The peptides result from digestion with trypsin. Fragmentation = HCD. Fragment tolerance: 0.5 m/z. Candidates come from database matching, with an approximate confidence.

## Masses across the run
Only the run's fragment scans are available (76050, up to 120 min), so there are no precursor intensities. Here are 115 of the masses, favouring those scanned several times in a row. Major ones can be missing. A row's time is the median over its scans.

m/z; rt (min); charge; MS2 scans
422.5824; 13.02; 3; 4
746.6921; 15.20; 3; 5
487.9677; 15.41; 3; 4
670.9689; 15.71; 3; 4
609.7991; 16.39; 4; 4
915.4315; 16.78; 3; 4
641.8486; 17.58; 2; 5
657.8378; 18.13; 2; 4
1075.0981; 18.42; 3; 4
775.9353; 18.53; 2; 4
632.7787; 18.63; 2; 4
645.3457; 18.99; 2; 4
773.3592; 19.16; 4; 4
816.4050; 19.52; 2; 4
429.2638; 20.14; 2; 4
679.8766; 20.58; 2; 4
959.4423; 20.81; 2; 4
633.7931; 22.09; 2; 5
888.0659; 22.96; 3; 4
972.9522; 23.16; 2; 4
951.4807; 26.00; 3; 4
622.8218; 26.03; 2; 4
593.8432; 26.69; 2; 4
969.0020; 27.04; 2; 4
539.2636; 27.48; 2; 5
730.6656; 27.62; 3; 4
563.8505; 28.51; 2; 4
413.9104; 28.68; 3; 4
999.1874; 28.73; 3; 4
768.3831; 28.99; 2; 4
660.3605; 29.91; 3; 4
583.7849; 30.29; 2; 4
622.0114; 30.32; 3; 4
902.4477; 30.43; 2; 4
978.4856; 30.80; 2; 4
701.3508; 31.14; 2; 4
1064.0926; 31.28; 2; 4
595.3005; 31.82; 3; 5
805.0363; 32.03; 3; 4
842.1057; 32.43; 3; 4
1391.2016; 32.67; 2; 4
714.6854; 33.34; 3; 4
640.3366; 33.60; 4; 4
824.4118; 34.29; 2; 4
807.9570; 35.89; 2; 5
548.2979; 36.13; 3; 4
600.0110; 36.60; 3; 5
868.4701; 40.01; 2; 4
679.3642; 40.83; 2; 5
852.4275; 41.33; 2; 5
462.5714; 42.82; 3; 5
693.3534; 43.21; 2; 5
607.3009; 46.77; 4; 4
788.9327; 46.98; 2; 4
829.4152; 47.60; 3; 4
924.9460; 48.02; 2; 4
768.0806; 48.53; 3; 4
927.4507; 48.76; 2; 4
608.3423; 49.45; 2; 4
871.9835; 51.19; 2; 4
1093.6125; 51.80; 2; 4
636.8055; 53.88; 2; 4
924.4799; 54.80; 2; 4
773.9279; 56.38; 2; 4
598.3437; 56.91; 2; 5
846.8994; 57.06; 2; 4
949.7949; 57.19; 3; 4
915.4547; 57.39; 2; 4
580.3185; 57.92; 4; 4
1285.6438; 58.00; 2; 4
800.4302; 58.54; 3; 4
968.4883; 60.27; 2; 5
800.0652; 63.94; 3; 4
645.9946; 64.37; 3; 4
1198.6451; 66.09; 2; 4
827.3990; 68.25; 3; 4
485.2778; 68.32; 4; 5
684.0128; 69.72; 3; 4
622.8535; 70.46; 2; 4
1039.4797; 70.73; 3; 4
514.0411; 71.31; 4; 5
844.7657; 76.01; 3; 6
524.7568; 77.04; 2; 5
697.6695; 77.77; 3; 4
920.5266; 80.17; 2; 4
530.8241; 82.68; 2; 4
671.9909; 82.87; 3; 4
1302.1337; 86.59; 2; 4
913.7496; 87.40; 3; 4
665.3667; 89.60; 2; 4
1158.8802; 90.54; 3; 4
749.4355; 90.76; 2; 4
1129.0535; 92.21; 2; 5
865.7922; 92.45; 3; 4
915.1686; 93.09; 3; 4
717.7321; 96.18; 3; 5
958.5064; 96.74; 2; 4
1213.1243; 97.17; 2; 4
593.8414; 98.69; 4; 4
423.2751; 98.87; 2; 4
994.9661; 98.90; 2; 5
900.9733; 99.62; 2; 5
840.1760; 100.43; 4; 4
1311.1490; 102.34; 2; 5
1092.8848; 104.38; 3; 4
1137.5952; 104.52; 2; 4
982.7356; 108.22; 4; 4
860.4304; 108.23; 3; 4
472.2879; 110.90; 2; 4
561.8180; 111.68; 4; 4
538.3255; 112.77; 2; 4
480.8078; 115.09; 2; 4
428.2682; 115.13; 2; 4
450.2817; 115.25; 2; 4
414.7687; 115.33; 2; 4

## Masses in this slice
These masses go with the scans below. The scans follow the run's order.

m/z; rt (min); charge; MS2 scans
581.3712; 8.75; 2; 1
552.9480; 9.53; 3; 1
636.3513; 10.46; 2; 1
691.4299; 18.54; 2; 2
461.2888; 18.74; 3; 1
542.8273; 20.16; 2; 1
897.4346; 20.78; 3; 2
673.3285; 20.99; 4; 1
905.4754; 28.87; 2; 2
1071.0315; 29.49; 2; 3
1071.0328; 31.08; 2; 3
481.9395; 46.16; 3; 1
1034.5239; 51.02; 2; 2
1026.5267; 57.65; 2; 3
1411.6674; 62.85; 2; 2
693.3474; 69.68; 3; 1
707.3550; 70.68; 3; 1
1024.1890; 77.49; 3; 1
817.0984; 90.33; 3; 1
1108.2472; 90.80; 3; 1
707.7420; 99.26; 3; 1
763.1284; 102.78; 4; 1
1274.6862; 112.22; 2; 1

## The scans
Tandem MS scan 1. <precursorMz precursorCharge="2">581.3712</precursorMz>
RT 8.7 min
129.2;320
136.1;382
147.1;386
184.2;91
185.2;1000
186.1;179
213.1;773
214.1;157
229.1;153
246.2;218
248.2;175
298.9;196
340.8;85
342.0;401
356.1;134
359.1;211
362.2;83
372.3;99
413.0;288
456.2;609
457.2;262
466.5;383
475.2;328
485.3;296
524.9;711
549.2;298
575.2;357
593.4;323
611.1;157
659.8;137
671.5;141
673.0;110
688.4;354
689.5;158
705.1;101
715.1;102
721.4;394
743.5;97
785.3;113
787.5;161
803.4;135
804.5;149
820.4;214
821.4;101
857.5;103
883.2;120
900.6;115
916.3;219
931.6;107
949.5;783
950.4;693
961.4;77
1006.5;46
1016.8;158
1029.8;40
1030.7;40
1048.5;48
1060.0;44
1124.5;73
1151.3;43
Leading candidate: IVEVKHPLVK (almost certain)
Peak assignments: 147.1: y1 | 246.2: y2 | 359.1: y3 | 456.2: y4 | 593.4: y5 | 721.4: y6 | 820.4: y7 | 949.5: y8 | 475.2: y8++ | 1048.5: y9 | 524.9: y9++ | 213.1: b2 | 342.0: b3 | 803.4: b7 | 916.3: b8 | 229.1: y2-NH3 | 785.3: b7-H2O | 185.2: a2 | 821.4: y7 iso1

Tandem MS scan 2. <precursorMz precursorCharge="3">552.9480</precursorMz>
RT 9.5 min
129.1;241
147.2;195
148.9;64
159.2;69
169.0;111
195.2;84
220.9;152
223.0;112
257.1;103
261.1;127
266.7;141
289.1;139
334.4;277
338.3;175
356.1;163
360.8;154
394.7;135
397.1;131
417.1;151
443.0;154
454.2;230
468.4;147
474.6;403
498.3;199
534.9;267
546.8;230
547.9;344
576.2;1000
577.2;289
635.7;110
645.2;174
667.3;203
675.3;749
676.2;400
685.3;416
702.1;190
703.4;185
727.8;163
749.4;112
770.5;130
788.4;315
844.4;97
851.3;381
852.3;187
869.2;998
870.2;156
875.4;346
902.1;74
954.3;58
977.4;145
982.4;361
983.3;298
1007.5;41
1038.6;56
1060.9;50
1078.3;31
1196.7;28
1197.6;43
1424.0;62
Leading candidate: [Gln->pyro-Glu]-QGSGRESPSLVSREGK (almost certain)
Peak assignments: 147.2: y1 | 576.2: y5 | 289.1: y5++ | 675.3: y6 | 338.3: y6++ | 788.4: y7 | 394.7: y7++ | 875.4: y8 | 397.1: y11+++ | 169.0: b2 | 685.3: b7 | 869.2: b9 | 982.4: b10 | 727.8: b14++ | 851.3: b9-H2O | 577.2: y5 iso1 | 676.2: y6 iso1 | 852.3: b9-H2O iso1 | 870.2: b9 iso1

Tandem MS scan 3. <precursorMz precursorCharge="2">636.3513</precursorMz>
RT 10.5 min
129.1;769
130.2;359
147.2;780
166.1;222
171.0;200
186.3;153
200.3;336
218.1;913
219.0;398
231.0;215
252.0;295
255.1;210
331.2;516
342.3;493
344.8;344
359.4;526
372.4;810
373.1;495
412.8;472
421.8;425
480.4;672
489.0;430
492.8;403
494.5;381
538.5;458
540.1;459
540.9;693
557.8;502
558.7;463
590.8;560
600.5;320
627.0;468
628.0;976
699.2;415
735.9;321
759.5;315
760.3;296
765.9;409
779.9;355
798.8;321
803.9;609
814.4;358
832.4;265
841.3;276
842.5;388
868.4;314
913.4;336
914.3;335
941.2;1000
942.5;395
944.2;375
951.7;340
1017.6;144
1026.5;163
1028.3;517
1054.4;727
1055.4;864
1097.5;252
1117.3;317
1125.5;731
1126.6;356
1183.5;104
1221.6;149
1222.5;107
Leading candidate: ENDAQLAKAIAK (more likely than not); EEIERGQVLAK (less likely)
The fragments do not clearly separate these candidates.
Peak assignments for the leading candidate: 147.2: y1 | 218.1: y2 | 331.2: y3 | 842.5: y8 | 421.8: y8++ | 913.4: y9 | 1028.3: y10 | 941.2: b9 | 1054.4: b10 | 1125.5: b11 | 129.1: y1-H2O | 540.1: b5-H2O | 1026.5: a10 | 1097.5: a11 | 627.0: precursor-H2O++ | 1126.6: b11 iso1

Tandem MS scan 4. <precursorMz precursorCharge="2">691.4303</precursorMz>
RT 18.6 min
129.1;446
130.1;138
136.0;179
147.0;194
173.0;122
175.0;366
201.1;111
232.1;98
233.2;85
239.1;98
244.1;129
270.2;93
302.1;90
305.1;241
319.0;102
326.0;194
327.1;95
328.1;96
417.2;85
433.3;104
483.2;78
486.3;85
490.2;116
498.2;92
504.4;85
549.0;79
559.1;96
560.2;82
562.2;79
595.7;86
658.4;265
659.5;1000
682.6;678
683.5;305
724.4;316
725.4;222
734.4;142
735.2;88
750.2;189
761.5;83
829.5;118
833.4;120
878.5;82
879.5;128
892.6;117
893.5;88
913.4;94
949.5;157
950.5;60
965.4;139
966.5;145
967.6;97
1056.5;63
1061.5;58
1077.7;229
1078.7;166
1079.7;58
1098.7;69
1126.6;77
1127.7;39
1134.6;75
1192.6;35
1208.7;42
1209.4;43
Leading candidate: VRLEILPAGKGTK (almost certain)
Peak assignments: 147.0: y1 | 305.1: y3 | 433.3: y4 | 490.2: y5 | 658.4: y7 | 1126.6: y11 | 498.2: b4 | 724.4: b6 | 892.6: b8 | 949.5: b9 | 1077.7: b10 | 1134.6: b11 | 129.1: y1-H2O | 239.1: b2-NH3 | 682.6: precursor-H2O++ | 950.5: b9 iso1 | 1078.7: b10 iso1 | 1127.7: y11 iso1

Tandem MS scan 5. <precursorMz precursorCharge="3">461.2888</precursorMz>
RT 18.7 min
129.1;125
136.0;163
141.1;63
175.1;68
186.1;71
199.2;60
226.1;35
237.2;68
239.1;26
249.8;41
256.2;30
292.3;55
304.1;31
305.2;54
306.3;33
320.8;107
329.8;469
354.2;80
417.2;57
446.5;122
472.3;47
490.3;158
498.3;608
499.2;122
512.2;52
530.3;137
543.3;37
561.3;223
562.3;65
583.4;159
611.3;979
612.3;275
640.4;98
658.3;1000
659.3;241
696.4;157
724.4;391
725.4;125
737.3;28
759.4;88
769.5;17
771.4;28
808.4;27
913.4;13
The same neutral mass as scan 4, in a different charge state and at about the same time. The peaks in common include that scan's b4, b6, y3, y5 and y7.
Leading candidate: VRLEILPAGKGTK (almost certain)
Peak assignments: 305.2: y3 | 490.3: y5 | 561.3: y6 | 658.3: y7 | 329.8: y7++ | 771.4: y8 | 256.2: b2 | 498.3: b4 | 249.8: b4++ | 611.3: b5 | 724.4: b6 | 446.5: b8++ | 472.3: y5-H2O | 543.3: y6-H2O | 640.4: y7-H2O | 320.8: y7-H2O++ | 239.1: b2-NH3 | 530.3: b10-H2O++ | 583.4: a5 | 129.1: y1-H2O or b2++ | 499.2: b4 iso1 | 562.3: y6 iso1 | 612.3: b5 iso1 | 659.3: y7 iso1 | 725.4: b6 iso1

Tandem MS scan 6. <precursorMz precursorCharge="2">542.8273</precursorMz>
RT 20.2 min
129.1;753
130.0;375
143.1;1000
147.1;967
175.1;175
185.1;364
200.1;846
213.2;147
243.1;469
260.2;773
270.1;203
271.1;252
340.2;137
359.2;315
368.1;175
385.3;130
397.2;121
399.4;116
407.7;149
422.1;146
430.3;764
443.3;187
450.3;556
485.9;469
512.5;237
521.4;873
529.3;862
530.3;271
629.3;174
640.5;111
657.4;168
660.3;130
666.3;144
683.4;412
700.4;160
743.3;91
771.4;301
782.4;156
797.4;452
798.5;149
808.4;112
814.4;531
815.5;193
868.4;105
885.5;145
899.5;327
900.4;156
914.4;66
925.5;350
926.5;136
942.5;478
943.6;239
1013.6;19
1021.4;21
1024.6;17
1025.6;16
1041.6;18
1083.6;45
Leading candidate: AAGANK[Carbamyl]VAVIK (highly likely)
Peak assignments: 147.1: y1 | 260.2: y2 | 359.2: y3 | 430.3: y4 | 529.3: y5 | 700.4: y6 | 814.4: y7 | 407.7: y7++ | 885.5: y8 | 443.3: y8++ | 942.5: y9 | 1013.6: y10 | 143.1: b2 | 200.1: b3 | 271.1: b4 | 385.3: b5 | 129.1: y1-H2O | 868.4: y8-NH3 | 368.1: b5-NH3 | 808.4: b9-NH3 | 243.1: a4 or y2-NH3 | 530.3: y5 iso1 | 815.5: y7 iso1 | 943.6: y9 iso1

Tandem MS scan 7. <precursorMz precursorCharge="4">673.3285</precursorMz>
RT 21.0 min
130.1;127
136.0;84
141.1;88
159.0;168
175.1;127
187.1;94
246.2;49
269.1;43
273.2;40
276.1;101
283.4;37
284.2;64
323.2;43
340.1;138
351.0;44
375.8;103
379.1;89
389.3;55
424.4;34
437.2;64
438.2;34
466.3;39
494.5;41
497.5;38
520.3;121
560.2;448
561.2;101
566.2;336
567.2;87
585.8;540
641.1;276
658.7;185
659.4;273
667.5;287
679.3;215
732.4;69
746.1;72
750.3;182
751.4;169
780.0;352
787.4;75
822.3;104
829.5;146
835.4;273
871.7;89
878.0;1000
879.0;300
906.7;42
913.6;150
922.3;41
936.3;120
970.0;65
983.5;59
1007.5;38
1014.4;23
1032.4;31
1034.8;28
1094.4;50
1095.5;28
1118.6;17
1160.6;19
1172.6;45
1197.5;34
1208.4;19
Leading candidate: GEPGGGPAELAPVGPDEKEKGAGAGGEEK (highly likely)
Peak assignments: 276.1: y2 | 1032.4: y11 | 1160.6: y12 | 780.0: y16++ | 520.3: y16+++ | 829.5: y17++ | 878.0: y18++ | 585.8: y18+++ | 913.6: y19++ | 970.0: y20++ | 1034.8: y21++ | 187.1: b2 | 284.2: b3 | 936.3: b11 | 658.7: b21+++ | 130.1: y1-NH3 | 323.2: b4-H2O | 437.2: b6-H2O | 159.0: a2

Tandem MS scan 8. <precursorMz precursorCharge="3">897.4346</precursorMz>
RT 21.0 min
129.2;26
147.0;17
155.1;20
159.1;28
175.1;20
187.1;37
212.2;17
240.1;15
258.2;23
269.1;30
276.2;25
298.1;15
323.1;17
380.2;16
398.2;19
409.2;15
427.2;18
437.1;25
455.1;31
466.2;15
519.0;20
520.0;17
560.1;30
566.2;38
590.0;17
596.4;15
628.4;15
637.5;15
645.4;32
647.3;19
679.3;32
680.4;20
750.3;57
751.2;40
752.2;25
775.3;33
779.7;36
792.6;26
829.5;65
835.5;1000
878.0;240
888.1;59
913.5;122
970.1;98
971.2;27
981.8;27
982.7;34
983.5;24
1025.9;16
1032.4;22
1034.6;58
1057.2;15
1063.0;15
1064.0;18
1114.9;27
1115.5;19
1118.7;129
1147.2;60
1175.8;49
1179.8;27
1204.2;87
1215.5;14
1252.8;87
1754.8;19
Same neutral mass as scan 7, in a different charge state and at about the same time. The peaks in common include that scan's b2, y2, y11, y16++, y18++, y19++, y20++ and y21++.
Leading candidate: GEPGGGPAELAPVGPDEKEKGAGAGGEEK (almost certain)
Peak assignments: 276.2: y2 | 775.3: y9 | 1032.4: y11 | 645.4: y13++ | 779.7: y16++ | 1754.8: y18 | 878.0: y18++ | 913.5: y19++ | 970.1: y20++ | 1034.6: y21++ | 1118.7: y23++ | 1147.2: y24++ | 1175.8: y25++ | 1204.2: y26++ | 1252.8: y27++ | 835.5: y27+++ | 187.1: b2 | 398.2: b5 | 455.1: b6 | 1114.9: b25++ | 129.2: y1-H2O | 258.2: y2-H2O | 437.1: b6-H2O | 159.1: a2

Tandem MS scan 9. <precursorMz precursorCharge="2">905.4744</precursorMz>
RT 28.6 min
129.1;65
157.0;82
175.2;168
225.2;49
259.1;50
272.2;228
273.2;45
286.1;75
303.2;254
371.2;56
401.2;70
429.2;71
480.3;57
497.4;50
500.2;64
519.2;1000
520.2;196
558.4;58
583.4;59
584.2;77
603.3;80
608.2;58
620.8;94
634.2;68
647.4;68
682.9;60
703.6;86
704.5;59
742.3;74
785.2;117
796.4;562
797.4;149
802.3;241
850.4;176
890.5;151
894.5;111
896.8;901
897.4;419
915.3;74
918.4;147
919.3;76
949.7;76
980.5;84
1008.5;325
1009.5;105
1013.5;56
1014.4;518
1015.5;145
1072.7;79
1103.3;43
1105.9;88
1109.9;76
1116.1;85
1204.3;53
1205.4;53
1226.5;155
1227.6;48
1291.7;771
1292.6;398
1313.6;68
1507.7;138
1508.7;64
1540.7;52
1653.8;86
Leading candidate: RIVQSPDVIPADSEAGR (almost certain)
Peak assignments: 175.2: y1 | 303.2: y3 | 519.2: y5 | 634.2: y6 | 802.3: y8 | 915.3: y9 | 1014.4: y10 | 1226.5: y12 | 1313.6: y13 | 1540.7: y15 | 1653.8: y16 | 497.4: b4 | 584.2: b5 | 796.4: b7 | 1008.5: b9 | 1291.7: b12 | 1507.7: b14 | 157.0: y1-H2O | 286.1: y3-NH3 | 785.2: y8-NH3 | 480.3: b4-NH3 | 129.1: a1 | 980.5: a9 | 896.8: precursor-H2O++ | 520.2: y5 iso1 | 797.4: b7 iso1 | 1009.5: b9 iso1 | 1015.5: y10 iso1 | 1227.6: y12 iso1 | 1292.6: b12 iso1 | 1508.7: b14 iso1

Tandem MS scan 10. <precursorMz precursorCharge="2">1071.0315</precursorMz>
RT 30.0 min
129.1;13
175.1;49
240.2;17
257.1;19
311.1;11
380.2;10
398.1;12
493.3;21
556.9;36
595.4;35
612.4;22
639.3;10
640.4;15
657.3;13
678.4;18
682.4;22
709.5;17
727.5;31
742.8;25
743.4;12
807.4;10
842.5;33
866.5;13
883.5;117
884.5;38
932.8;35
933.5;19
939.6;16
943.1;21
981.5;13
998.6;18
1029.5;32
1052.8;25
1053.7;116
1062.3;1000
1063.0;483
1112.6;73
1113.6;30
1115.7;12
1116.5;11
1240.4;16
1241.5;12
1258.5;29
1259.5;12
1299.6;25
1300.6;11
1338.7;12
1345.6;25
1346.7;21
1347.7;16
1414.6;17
Leading candidate: QQASLEEQN[Deamidated]NDALSPAIRR (highly likely); QQASLEEQ[Deamidated]NNDALSPAIRR (less likely); QQASLEEQNN[Deamidated]DALSPAIRR (less likely)
Too few site-determining ions to place the modification firmly.
Peak assignments for the leading candidate: 175.1: y1 | 612.4: y5 | 883.5: y8 | 1112.6: y10 | 556.9: y10++ | 742.8: y13++ | 943.1: y17++ | 257.1: b2 | 657.3: b6 | 1029.5: b9 | 1258.5: b11 | 595.4: y5-NH3 | 682.4: y6-NH3 | 311.1: b3-NH3 | 398.1: b4-NH3 | 1240.4: b11-H2O | 1062.3: precursor-H2O++ | 1063.0: precursor-NH3++ | 884.5: y8 iso1 | 1113.6: y10 iso1 | 1259.5: b11 iso1

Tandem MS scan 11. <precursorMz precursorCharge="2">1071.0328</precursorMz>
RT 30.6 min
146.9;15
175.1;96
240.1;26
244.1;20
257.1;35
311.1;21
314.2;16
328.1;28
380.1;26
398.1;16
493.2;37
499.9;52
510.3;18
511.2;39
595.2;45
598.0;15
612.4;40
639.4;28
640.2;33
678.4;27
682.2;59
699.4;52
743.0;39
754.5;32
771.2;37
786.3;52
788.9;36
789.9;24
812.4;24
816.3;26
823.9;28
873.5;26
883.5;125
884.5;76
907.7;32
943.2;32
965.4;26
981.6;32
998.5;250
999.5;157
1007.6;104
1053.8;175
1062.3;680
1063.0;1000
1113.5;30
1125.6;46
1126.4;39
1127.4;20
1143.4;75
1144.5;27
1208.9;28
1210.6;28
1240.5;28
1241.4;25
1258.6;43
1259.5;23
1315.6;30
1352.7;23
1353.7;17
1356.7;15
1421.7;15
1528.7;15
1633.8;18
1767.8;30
Same precursor as scan 10. A modification may sit on another residue here, which would move the fragments between the two sites. Recurring here: scan 10's b2, b11, y1, y5, y8 and y13++.
Leading candidate: QQASLEEQNN[Deamidated]DALSPAIRR (almost certain)
Peak assignments: 175.1: y1 | 612.4: y5 | 699.4: y6 | 812.4: y7 | 883.5: y8 | 998.5: y9 | 499.9: y9++ | 1113.5: y10 | 678.4: y12++ | 743.0: y13++ | 257.1: b2 | 328.1: b3 | 786.3: b7 | 1143.4: b10 | 1258.6: b11 | 314.2: y2-NH3 | 981.6: y9-NH3 | 1210.6: y11-NH3 | 240.1: b2-NH3 | 311.1: b3-NH3 | 398.1: b4-NH3 | 510.3: b5-H2O | 511.2: b5-NH3 | 639.4: b6-H2O | 640.2: b6-NH3 | 1125.6: b10-H2O | 1240.5: b11-H2O | 1062.3: precursor-H2O++ | 884.5: y8 iso1 | 999.5: y9 iso1 | 1144.5: b10 iso1 | 1259.5: b11 iso1

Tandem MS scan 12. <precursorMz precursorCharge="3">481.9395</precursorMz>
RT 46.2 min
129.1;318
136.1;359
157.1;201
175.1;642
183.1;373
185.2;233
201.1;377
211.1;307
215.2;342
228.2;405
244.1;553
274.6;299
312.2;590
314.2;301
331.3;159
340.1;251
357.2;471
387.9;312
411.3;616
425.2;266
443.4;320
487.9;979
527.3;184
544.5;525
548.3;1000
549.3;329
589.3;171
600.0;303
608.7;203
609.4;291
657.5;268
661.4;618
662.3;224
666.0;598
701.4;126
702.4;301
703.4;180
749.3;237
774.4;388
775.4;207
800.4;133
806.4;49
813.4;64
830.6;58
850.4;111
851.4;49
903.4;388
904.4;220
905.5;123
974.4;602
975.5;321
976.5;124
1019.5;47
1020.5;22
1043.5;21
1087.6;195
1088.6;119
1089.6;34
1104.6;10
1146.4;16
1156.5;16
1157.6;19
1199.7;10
Leading candidate: INELAELLHVHR (almost certain)
Peak assignments: 175.1: y1 | 312.2: y2 | 411.3: y3 | 548.3: y4 | 274.6: y4++ | 661.4: y5 | 331.3: y5++ | 774.4: y6 | 387.9: y6++ | 903.4: y7 | 974.4: y8 | 487.9: y8++ | 1087.6: y9 | 544.5: y9++ | 608.7: y10++ | 666.0: y11++ | 228.2: b2 | 357.2: b3 | 157.1: y1-H2O | 211.1: b2-NH3 | 340.1: b3-NH3 | 549.3: y4 iso1 | 662.3: y5 iso1 | 775.4: y6 iso1 | 904.4: y7 iso1 | 975.5: y8 iso1 | 1088.6: y9 iso1

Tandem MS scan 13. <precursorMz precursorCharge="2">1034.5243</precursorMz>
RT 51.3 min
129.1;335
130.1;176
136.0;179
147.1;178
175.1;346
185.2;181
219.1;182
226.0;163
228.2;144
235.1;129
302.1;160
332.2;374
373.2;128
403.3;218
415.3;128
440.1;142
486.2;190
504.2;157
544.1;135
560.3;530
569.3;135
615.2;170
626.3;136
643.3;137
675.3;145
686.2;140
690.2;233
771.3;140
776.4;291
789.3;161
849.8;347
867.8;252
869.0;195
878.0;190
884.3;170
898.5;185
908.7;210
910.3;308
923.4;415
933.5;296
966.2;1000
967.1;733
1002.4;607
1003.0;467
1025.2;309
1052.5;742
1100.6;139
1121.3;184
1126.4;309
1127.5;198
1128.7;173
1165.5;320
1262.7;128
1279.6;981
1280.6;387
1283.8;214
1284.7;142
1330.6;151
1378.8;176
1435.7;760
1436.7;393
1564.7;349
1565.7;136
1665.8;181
Leading candidate: ALM[Oxidation]ATEGVNIEFTDSGIKR (almost certain)
Peak assignments: 175.1: y1 | 560.3: y5 | 675.3: y6 | 776.4: y7 | 923.4: y8 | 1052.5: y9 | 1165.5: y10 | 1279.6: y11 | 1378.8: y12 | 1435.7: y13 | 1564.7: y14 | 1665.8: y15 | 185.2: b2 | 332.2: b3 | 403.3: b4 | 504.2: b5 | 690.2: b7 | 789.3: b8 | 1262.7: y11-NH3 | 933.5: y17-H2O++ | 486.2: b5-H2O | 615.2: b6-H2O | 771.3: b8-H2O | 1025.2: precursor-H2O++ | 1280.6: y11 iso1 | 1436.7: y13 iso1 | 1565.7: y14 iso1

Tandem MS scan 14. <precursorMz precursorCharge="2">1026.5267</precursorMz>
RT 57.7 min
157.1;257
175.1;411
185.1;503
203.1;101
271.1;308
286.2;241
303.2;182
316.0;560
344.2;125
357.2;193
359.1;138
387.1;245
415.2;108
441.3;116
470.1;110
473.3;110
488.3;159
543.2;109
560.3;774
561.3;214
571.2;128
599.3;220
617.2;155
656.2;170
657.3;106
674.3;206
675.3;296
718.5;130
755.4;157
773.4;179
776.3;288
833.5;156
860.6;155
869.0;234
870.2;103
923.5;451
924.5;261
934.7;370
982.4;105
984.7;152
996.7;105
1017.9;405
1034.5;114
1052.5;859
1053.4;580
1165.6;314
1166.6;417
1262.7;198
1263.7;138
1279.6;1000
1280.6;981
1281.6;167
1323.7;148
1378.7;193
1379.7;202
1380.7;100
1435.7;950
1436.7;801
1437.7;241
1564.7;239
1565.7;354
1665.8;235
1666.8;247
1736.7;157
Against scan 13, this peptide measures about 16.00 Da lighter. The peaks in common include that scan's y8, y9, y10, y11, y12, y13, y14 and y15. Shifted by that mass: scan 13's b3 to 316.0, b4 to 387.1, b5 to 488.3, b7 to 674.3, b8 to 773.4.
Leading candidate: ALMATEGVNIEFTDSGIKR (almost certain)
Peak assignments: 175.1: y1 | 303.2: y2 | 473.3: y4 | 560.3: y5 | 675.3: y6 | 776.3: y7 | 923.5: y8 | 1052.5: y9 | 1165.6: y10 | 1279.6: y11 | 1378.7: y12 | 1435.7: y13 | 718.5: y13++ | 1564.7: y14 | 1665.8: y15 | 833.5: y15++ | 1736.7: y16 | 869.0: y16++ | 934.7: y17++ | 185.1: b2 | 316.0: b3 | 387.1: b4 | 488.3: b5 | 617.2: b6 | 674.3: b7 | 773.4: b8 | 286.2: y2-NH3 | 1034.5: y9-H2O | 1262.7: y11-NH3 | 470.1: b5-H2O | 599.3: b6-H2O | 656.2: b7-H2O | 755.4: b8-H2O | 982.4: b10-H2O | 359.1: a4 | 157.1: a2 or y1-H2O | 1017.9: precursor-H2O++ | 561.3: y5 iso1 | 924.5: y8 iso1 | 1053.4: y9 iso1 | 1263.7: y11-NH3 iso1 | 1280.6: y11 iso1 | 1379.7: y12 iso1 | 1436.7: y13 iso1 | 1666.8: y15 iso1

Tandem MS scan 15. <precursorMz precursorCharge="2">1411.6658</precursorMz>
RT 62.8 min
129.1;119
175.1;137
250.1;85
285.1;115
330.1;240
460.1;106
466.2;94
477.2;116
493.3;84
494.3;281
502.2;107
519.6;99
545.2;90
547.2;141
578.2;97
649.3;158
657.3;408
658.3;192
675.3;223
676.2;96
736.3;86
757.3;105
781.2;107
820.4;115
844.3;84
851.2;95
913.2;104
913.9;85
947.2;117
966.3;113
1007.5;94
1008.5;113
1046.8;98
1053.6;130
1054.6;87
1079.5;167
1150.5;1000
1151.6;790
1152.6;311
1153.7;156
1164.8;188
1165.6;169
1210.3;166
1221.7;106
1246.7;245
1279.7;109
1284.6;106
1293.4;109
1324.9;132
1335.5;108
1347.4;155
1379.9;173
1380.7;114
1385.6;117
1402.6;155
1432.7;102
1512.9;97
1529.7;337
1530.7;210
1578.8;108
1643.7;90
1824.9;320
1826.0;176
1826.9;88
Leading candidate: SSPAGFSFGAGVNNPPNAAIDTTATSENK (almost certain)
Peak assignments: 477.2: y4 | 578.2: y5 | 649.3: y6 | 851.2: y8 | 1079.5: y10 | 1150.5: y11 | 1221.7: y12 | 1335.5: y13 | 1432.7: y14 | 1529.7: y15 | 1643.7: y16 | 1324.9: y27++ | 175.1: b2 | 547.2: b6 | 781.2: b8 | 1293.4: b14 | 129.1: y1-H2O | 460.1: y4-NH3 | 820.4: b9-H2O | 966.3: y9 or b11 | 1402.6: precursor-H2O++ | 1151.6: y11 iso1 | 1530.7: y15 iso1

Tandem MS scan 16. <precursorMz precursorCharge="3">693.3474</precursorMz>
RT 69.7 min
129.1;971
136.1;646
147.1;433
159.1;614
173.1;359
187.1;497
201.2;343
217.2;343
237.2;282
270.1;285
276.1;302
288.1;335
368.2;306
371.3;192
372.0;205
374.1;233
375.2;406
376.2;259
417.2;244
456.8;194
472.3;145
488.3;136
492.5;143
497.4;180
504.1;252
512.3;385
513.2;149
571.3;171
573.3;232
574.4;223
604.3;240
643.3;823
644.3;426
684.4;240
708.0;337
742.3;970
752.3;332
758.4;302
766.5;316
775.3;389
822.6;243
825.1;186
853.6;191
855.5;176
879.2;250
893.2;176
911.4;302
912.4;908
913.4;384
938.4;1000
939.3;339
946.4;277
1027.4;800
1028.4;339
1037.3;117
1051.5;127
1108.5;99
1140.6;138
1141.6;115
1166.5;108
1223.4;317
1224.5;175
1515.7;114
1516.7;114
Leading candidate: DATFKPDYLDGLVMHVEK (almost certain)
Peak assignments: 147.1: y1 | 276.1: y2 | 375.2: y3 | 512.3: y4 | 643.3: y5 | 742.3: y6 | 372.0: y6++ | 855.5: y7 | 912.4: y8 | 456.8: y8++ | 1027.4: y9 | 1140.6: y10 | 571.3: y10++ | 1515.7: y13 | 758.4: y13++ | 822.6: y14++ | 946.4: y16++ | 187.1: b2 | 288.1: b3 | 775.3: b7 | 938.4: b8 | 1051.5: b9 | 1166.5: b10 | 1223.4: b11 | 129.1: y1-H2O | 270.1: b3-H2O | 417.2: b4-H2O | 159.1: a2 | 136.1: imm. Y | 513.2: y4 iso1 | 644.3: y5 iso1 | 913.4: y8 iso1 | 939.3: b8 iso1 | 1028.4: y9 iso1 | 1141.6: y10 iso1 | 1224.5: b11 iso1 | 1516.7: y13 iso1

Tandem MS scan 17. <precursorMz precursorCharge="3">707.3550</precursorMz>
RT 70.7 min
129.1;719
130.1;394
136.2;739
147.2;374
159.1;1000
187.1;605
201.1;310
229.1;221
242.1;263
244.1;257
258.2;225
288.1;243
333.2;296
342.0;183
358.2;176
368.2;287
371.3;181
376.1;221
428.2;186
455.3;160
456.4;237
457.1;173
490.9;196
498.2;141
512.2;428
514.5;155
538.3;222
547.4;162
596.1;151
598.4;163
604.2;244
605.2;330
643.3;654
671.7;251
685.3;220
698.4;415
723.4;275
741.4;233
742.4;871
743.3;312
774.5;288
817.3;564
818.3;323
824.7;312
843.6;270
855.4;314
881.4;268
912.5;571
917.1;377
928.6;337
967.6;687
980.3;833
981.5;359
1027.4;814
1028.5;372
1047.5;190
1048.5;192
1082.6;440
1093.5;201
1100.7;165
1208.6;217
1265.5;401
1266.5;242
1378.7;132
Leading candidate: no reliable match

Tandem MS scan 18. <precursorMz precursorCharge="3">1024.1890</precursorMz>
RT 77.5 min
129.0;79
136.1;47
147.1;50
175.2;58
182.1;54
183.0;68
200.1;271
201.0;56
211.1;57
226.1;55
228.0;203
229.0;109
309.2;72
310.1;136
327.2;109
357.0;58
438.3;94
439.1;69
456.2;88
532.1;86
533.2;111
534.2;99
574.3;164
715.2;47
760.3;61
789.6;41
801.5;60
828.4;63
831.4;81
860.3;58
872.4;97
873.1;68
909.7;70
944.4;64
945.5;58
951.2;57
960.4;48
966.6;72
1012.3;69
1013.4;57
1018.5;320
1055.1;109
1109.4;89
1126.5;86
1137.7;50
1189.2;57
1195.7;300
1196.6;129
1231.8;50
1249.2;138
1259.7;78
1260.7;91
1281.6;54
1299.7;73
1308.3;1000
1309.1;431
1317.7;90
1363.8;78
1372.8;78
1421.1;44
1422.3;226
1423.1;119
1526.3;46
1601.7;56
Leading candidate: QVVEPGAPALHAIADHFGANMIAADGTLQR (almost certain)
Peak assignments: 175.2: y1 | 574.3: y5 | 831.4: y8 | 944.4: y9 | 1260.7: y12 | 1317.7: y13 | 1601.7: y15 | 801.5: y15++ | 951.2: y18++ | 1195.7: y23++ | 1259.7: y25++ | 1308.3: y26++ | 872.4: y26+++ | 1372.8: y27++ | 1422.3: y28++ | 228.0: b2 | 327.2: b3 | 456.2: b4 | 1249.2: b25++ | 1363.8: y27-H2O++ | 211.1: b2-NH3 | 309.2: b3-H2O | 310.1: b3-NH3 | 438.3: b4-H2O | 200.1: a2 | 1055.1: y20++ or b21-H2O++ | 1018.5: precursor-H2O+++

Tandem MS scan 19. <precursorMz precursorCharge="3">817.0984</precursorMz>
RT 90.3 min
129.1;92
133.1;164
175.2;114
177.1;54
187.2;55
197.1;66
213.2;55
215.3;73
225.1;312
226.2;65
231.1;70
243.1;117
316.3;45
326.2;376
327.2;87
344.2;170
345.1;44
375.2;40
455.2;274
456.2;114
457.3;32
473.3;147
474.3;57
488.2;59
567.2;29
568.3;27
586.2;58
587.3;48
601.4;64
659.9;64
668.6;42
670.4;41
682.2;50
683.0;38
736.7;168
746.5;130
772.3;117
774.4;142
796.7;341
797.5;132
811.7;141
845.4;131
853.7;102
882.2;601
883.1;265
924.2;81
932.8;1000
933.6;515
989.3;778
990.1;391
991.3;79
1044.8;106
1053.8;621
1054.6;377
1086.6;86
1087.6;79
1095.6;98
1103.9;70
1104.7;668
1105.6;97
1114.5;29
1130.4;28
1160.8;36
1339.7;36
Leading candidate: [Acetyl]-SLTELTGNPRHDQLLMLIAER (almost certain)
Peak assignments: 175.2: y1 | 375.2: y3 | 488.2: y4 | 845.4: y7 | 1086.6: y9 | 796.7: y13++ | 853.7: y14++ | 882.2: y15++ | 932.8: y16++ | 989.3: y17++ | 659.9: y17+++ | 1053.8: y18++ | 736.7: y19+++ | 1160.8: y20++ | 774.4: y20+++ | 243.1: b2 | 344.2: b3 | 473.3: b4 | 586.2: b5 | 746.5: b13++ | 1044.8: y18-H2O++ | 225.1: b2-H2O | 326.2: b3-H2O | 455.2: b4-H2O | 215.3: a2 | 316.3: a3 | 1095.6: y19-NH3++ or y19-H2O++ | 456.2: b4-H2O iso1 | 474.3: b4 iso1

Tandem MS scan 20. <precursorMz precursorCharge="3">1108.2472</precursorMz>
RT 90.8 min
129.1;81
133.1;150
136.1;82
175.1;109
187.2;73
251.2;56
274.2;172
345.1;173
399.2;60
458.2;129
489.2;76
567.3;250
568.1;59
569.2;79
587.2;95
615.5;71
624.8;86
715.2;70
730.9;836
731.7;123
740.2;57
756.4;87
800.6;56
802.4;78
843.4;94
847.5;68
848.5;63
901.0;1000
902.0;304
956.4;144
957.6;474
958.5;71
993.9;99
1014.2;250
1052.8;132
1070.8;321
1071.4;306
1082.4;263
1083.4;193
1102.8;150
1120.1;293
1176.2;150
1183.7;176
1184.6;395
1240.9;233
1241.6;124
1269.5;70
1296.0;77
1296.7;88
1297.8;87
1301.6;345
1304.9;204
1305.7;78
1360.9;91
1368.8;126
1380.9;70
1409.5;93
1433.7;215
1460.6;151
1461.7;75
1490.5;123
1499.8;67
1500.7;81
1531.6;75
Leading candidate: SEQLEQQLQVLLLPKDPDDERNAFLEVR (almost certain)
Peak assignments: 175.1: y1 | 274.2: y2 | 567.3: y9++ | 624.8: y10++ | 1460.6: y12 | 730.9: y12++ | 901.0: y15++ | 957.6: y16++ | 1014.2: y17++ | 1070.8: y18++ | 1120.1: y19++ | 1184.6: y20++ | 1240.9: y21++ | 1304.9: y22++ | 1368.8: y23++ | 1433.7: y24++ | 993.9: y25+++ | 345.1: b3 | 458.2: b4 | 587.2: b5 | 715.2: b6 | 843.4: b7 | 956.4: b8 | 1183.7: b10 | 1296.7: b11 | 1409.5: b12 | 569.2: b5-H2O | 1297.8: b11 iso1 | 1461.7: y12 iso1

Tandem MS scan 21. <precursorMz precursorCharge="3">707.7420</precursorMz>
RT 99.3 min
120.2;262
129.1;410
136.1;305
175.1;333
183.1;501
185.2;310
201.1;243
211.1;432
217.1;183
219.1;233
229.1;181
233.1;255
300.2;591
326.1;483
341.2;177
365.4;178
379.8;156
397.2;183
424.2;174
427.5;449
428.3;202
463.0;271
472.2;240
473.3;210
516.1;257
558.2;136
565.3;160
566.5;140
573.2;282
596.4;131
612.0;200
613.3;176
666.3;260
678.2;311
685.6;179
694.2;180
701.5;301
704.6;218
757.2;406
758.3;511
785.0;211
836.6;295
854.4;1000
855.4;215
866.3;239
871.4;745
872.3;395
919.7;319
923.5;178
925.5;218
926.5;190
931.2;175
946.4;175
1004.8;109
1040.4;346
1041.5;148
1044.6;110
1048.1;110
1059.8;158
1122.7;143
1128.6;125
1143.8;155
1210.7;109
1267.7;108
Leading candidate: M[Oxidation]LIRVEIPIDAPGIDALLR (almost certain)
Peak assignments: 175.1: y1 | 201.1: y3++ | 472.2: y4 | 757.2: y7 | 854.4: y8 | 925.5: y9 | 1040.4: y10 | 931.2: y17++ | 758.3: b6 | 379.8: b6++ | 871.4: b7 | 1267.7: b11 | 233.1: a2 | 855.4: y8 iso1 | 872.3: b7 iso1 | 1041.5: y10 iso1

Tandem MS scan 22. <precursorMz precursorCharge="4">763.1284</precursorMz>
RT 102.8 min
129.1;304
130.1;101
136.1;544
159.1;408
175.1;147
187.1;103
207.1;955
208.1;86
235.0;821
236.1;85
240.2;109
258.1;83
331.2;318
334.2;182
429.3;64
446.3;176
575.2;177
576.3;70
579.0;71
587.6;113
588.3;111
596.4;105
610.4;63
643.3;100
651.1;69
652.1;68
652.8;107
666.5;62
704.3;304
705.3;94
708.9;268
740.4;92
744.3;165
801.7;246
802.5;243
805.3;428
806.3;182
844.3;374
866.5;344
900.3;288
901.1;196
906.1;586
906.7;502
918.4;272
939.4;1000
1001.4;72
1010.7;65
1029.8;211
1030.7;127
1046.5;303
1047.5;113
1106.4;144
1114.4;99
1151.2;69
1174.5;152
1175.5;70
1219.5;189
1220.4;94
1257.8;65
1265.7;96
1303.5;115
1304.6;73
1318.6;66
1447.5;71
Leading candidate: AYVWDNNKDLVEWLEKQLTEEDGVR (almost certain)
Peak assignments: 175.1: y1 | 331.2: y3 | 446.3: y4 | 575.2: y5 | 704.3: y6 | 805.3: y7 | 918.4: y8 | 1046.5: y9 | 1174.5: y10 | 1303.5: y11 | 652.8: y11++ | 708.9: y12++ | 801.7: y13++ | 866.5: y14++ | 1029.8: y17++ | 1151.2: y19++ | 1265.7: y21++ | 844.3: y21+++ | 906.1: y22+++ | 939.4: y23+++ | 235.0: b2 | 334.2: b3 | 1106.4: b9 | 1219.5: b10 | 610.4: b10++ | 1318.6: b11 | 1447.5: b12 | 429.3: y4-NH3 | 207.1: a2 | 136.1: imm. Y | 159.1: imm. W | 576.3: y5 iso1 | 705.3: y6 iso1 | 806.3: y7 iso1 | 1047.5: y9 iso1 | 1175.5: y10 iso1 | 1220.4: b10 iso1 | 1304.6: y11 iso1

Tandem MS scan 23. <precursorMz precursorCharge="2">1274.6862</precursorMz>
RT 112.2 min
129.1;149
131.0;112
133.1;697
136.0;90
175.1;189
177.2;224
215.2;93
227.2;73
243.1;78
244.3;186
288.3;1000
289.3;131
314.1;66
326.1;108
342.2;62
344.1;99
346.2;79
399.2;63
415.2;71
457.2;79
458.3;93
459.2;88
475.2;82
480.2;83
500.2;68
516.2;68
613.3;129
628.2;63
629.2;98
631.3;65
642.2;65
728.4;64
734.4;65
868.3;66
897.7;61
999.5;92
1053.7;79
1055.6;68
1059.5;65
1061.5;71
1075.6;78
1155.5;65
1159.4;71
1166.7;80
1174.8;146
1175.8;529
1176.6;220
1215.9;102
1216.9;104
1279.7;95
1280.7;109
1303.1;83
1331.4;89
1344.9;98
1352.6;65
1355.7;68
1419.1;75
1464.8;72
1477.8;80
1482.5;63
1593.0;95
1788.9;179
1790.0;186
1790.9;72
Leading candidate: LTEMITAPVEALGFELVGIEFIR (highly likely)
Peak assignments: 175.1: y1 | 288.3: y2 | 734.4: y6 | 1075.6: y9 | 1279.7: y11 | 1593.0: y14 | 1788.9: y16 | 215.2: b2 | 344.1: b3 | 475.2: b4 | 326.1: b3-H2O | 457.2: b4-H2O | 1790.0: y16 iso1

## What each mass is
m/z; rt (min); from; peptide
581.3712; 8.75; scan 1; IVEVKHPLVK
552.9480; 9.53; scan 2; [Gln->pyro-Glu]-QGSGRESPSLVSREGK
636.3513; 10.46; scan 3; ENDAQLAKAIAK (uncertain)
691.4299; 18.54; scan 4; VRLEILPAGKGTK
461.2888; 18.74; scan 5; VRLEILPAGKGTK
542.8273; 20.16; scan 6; AAGANK[Carbamyl]VAVIK
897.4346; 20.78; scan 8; GEPGGGPAELAPVGPDEKEKGAGAGGEEK
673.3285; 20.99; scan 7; GEPGGGPAELAPVGPDEKEKGAGAGGEEK
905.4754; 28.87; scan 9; RIVQSPDVIPADSEAGR
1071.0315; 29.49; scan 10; QQASLEEQN[Deamidated]NDALSPAIRR (site uncertain)
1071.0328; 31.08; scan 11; QQASLEEQNN[Deamidated]DALSPAIRR
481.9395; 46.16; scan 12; INELAELLHVHR
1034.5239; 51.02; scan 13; ALM[Oxidation]ATEGVNIEFTDSGIKR
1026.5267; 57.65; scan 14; ALMATEGVNIEFTDSGIKR
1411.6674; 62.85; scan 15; SSPAGFSFGAGVNNPPNAAIDTTATSENK
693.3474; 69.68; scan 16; DATFKPDYLDGLVMHVEK
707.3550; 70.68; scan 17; unlabelled
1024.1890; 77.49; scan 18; QVVEPGAPALHAIADHFGANMIAADGTLQR
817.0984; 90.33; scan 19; [Acetyl]-SLTELTGNPRHDQLLMLIAER
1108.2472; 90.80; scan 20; SEQLEQQLQVLLLPKDPDDERNAFLEVR
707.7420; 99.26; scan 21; M[Oxidation]LIRVEIPIDAPGIDALLR
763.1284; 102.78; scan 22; AYVWDNNKDLVEWLEKQLTEEDGVR
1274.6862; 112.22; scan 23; LTEMITAPVEALGFELVGIEFIR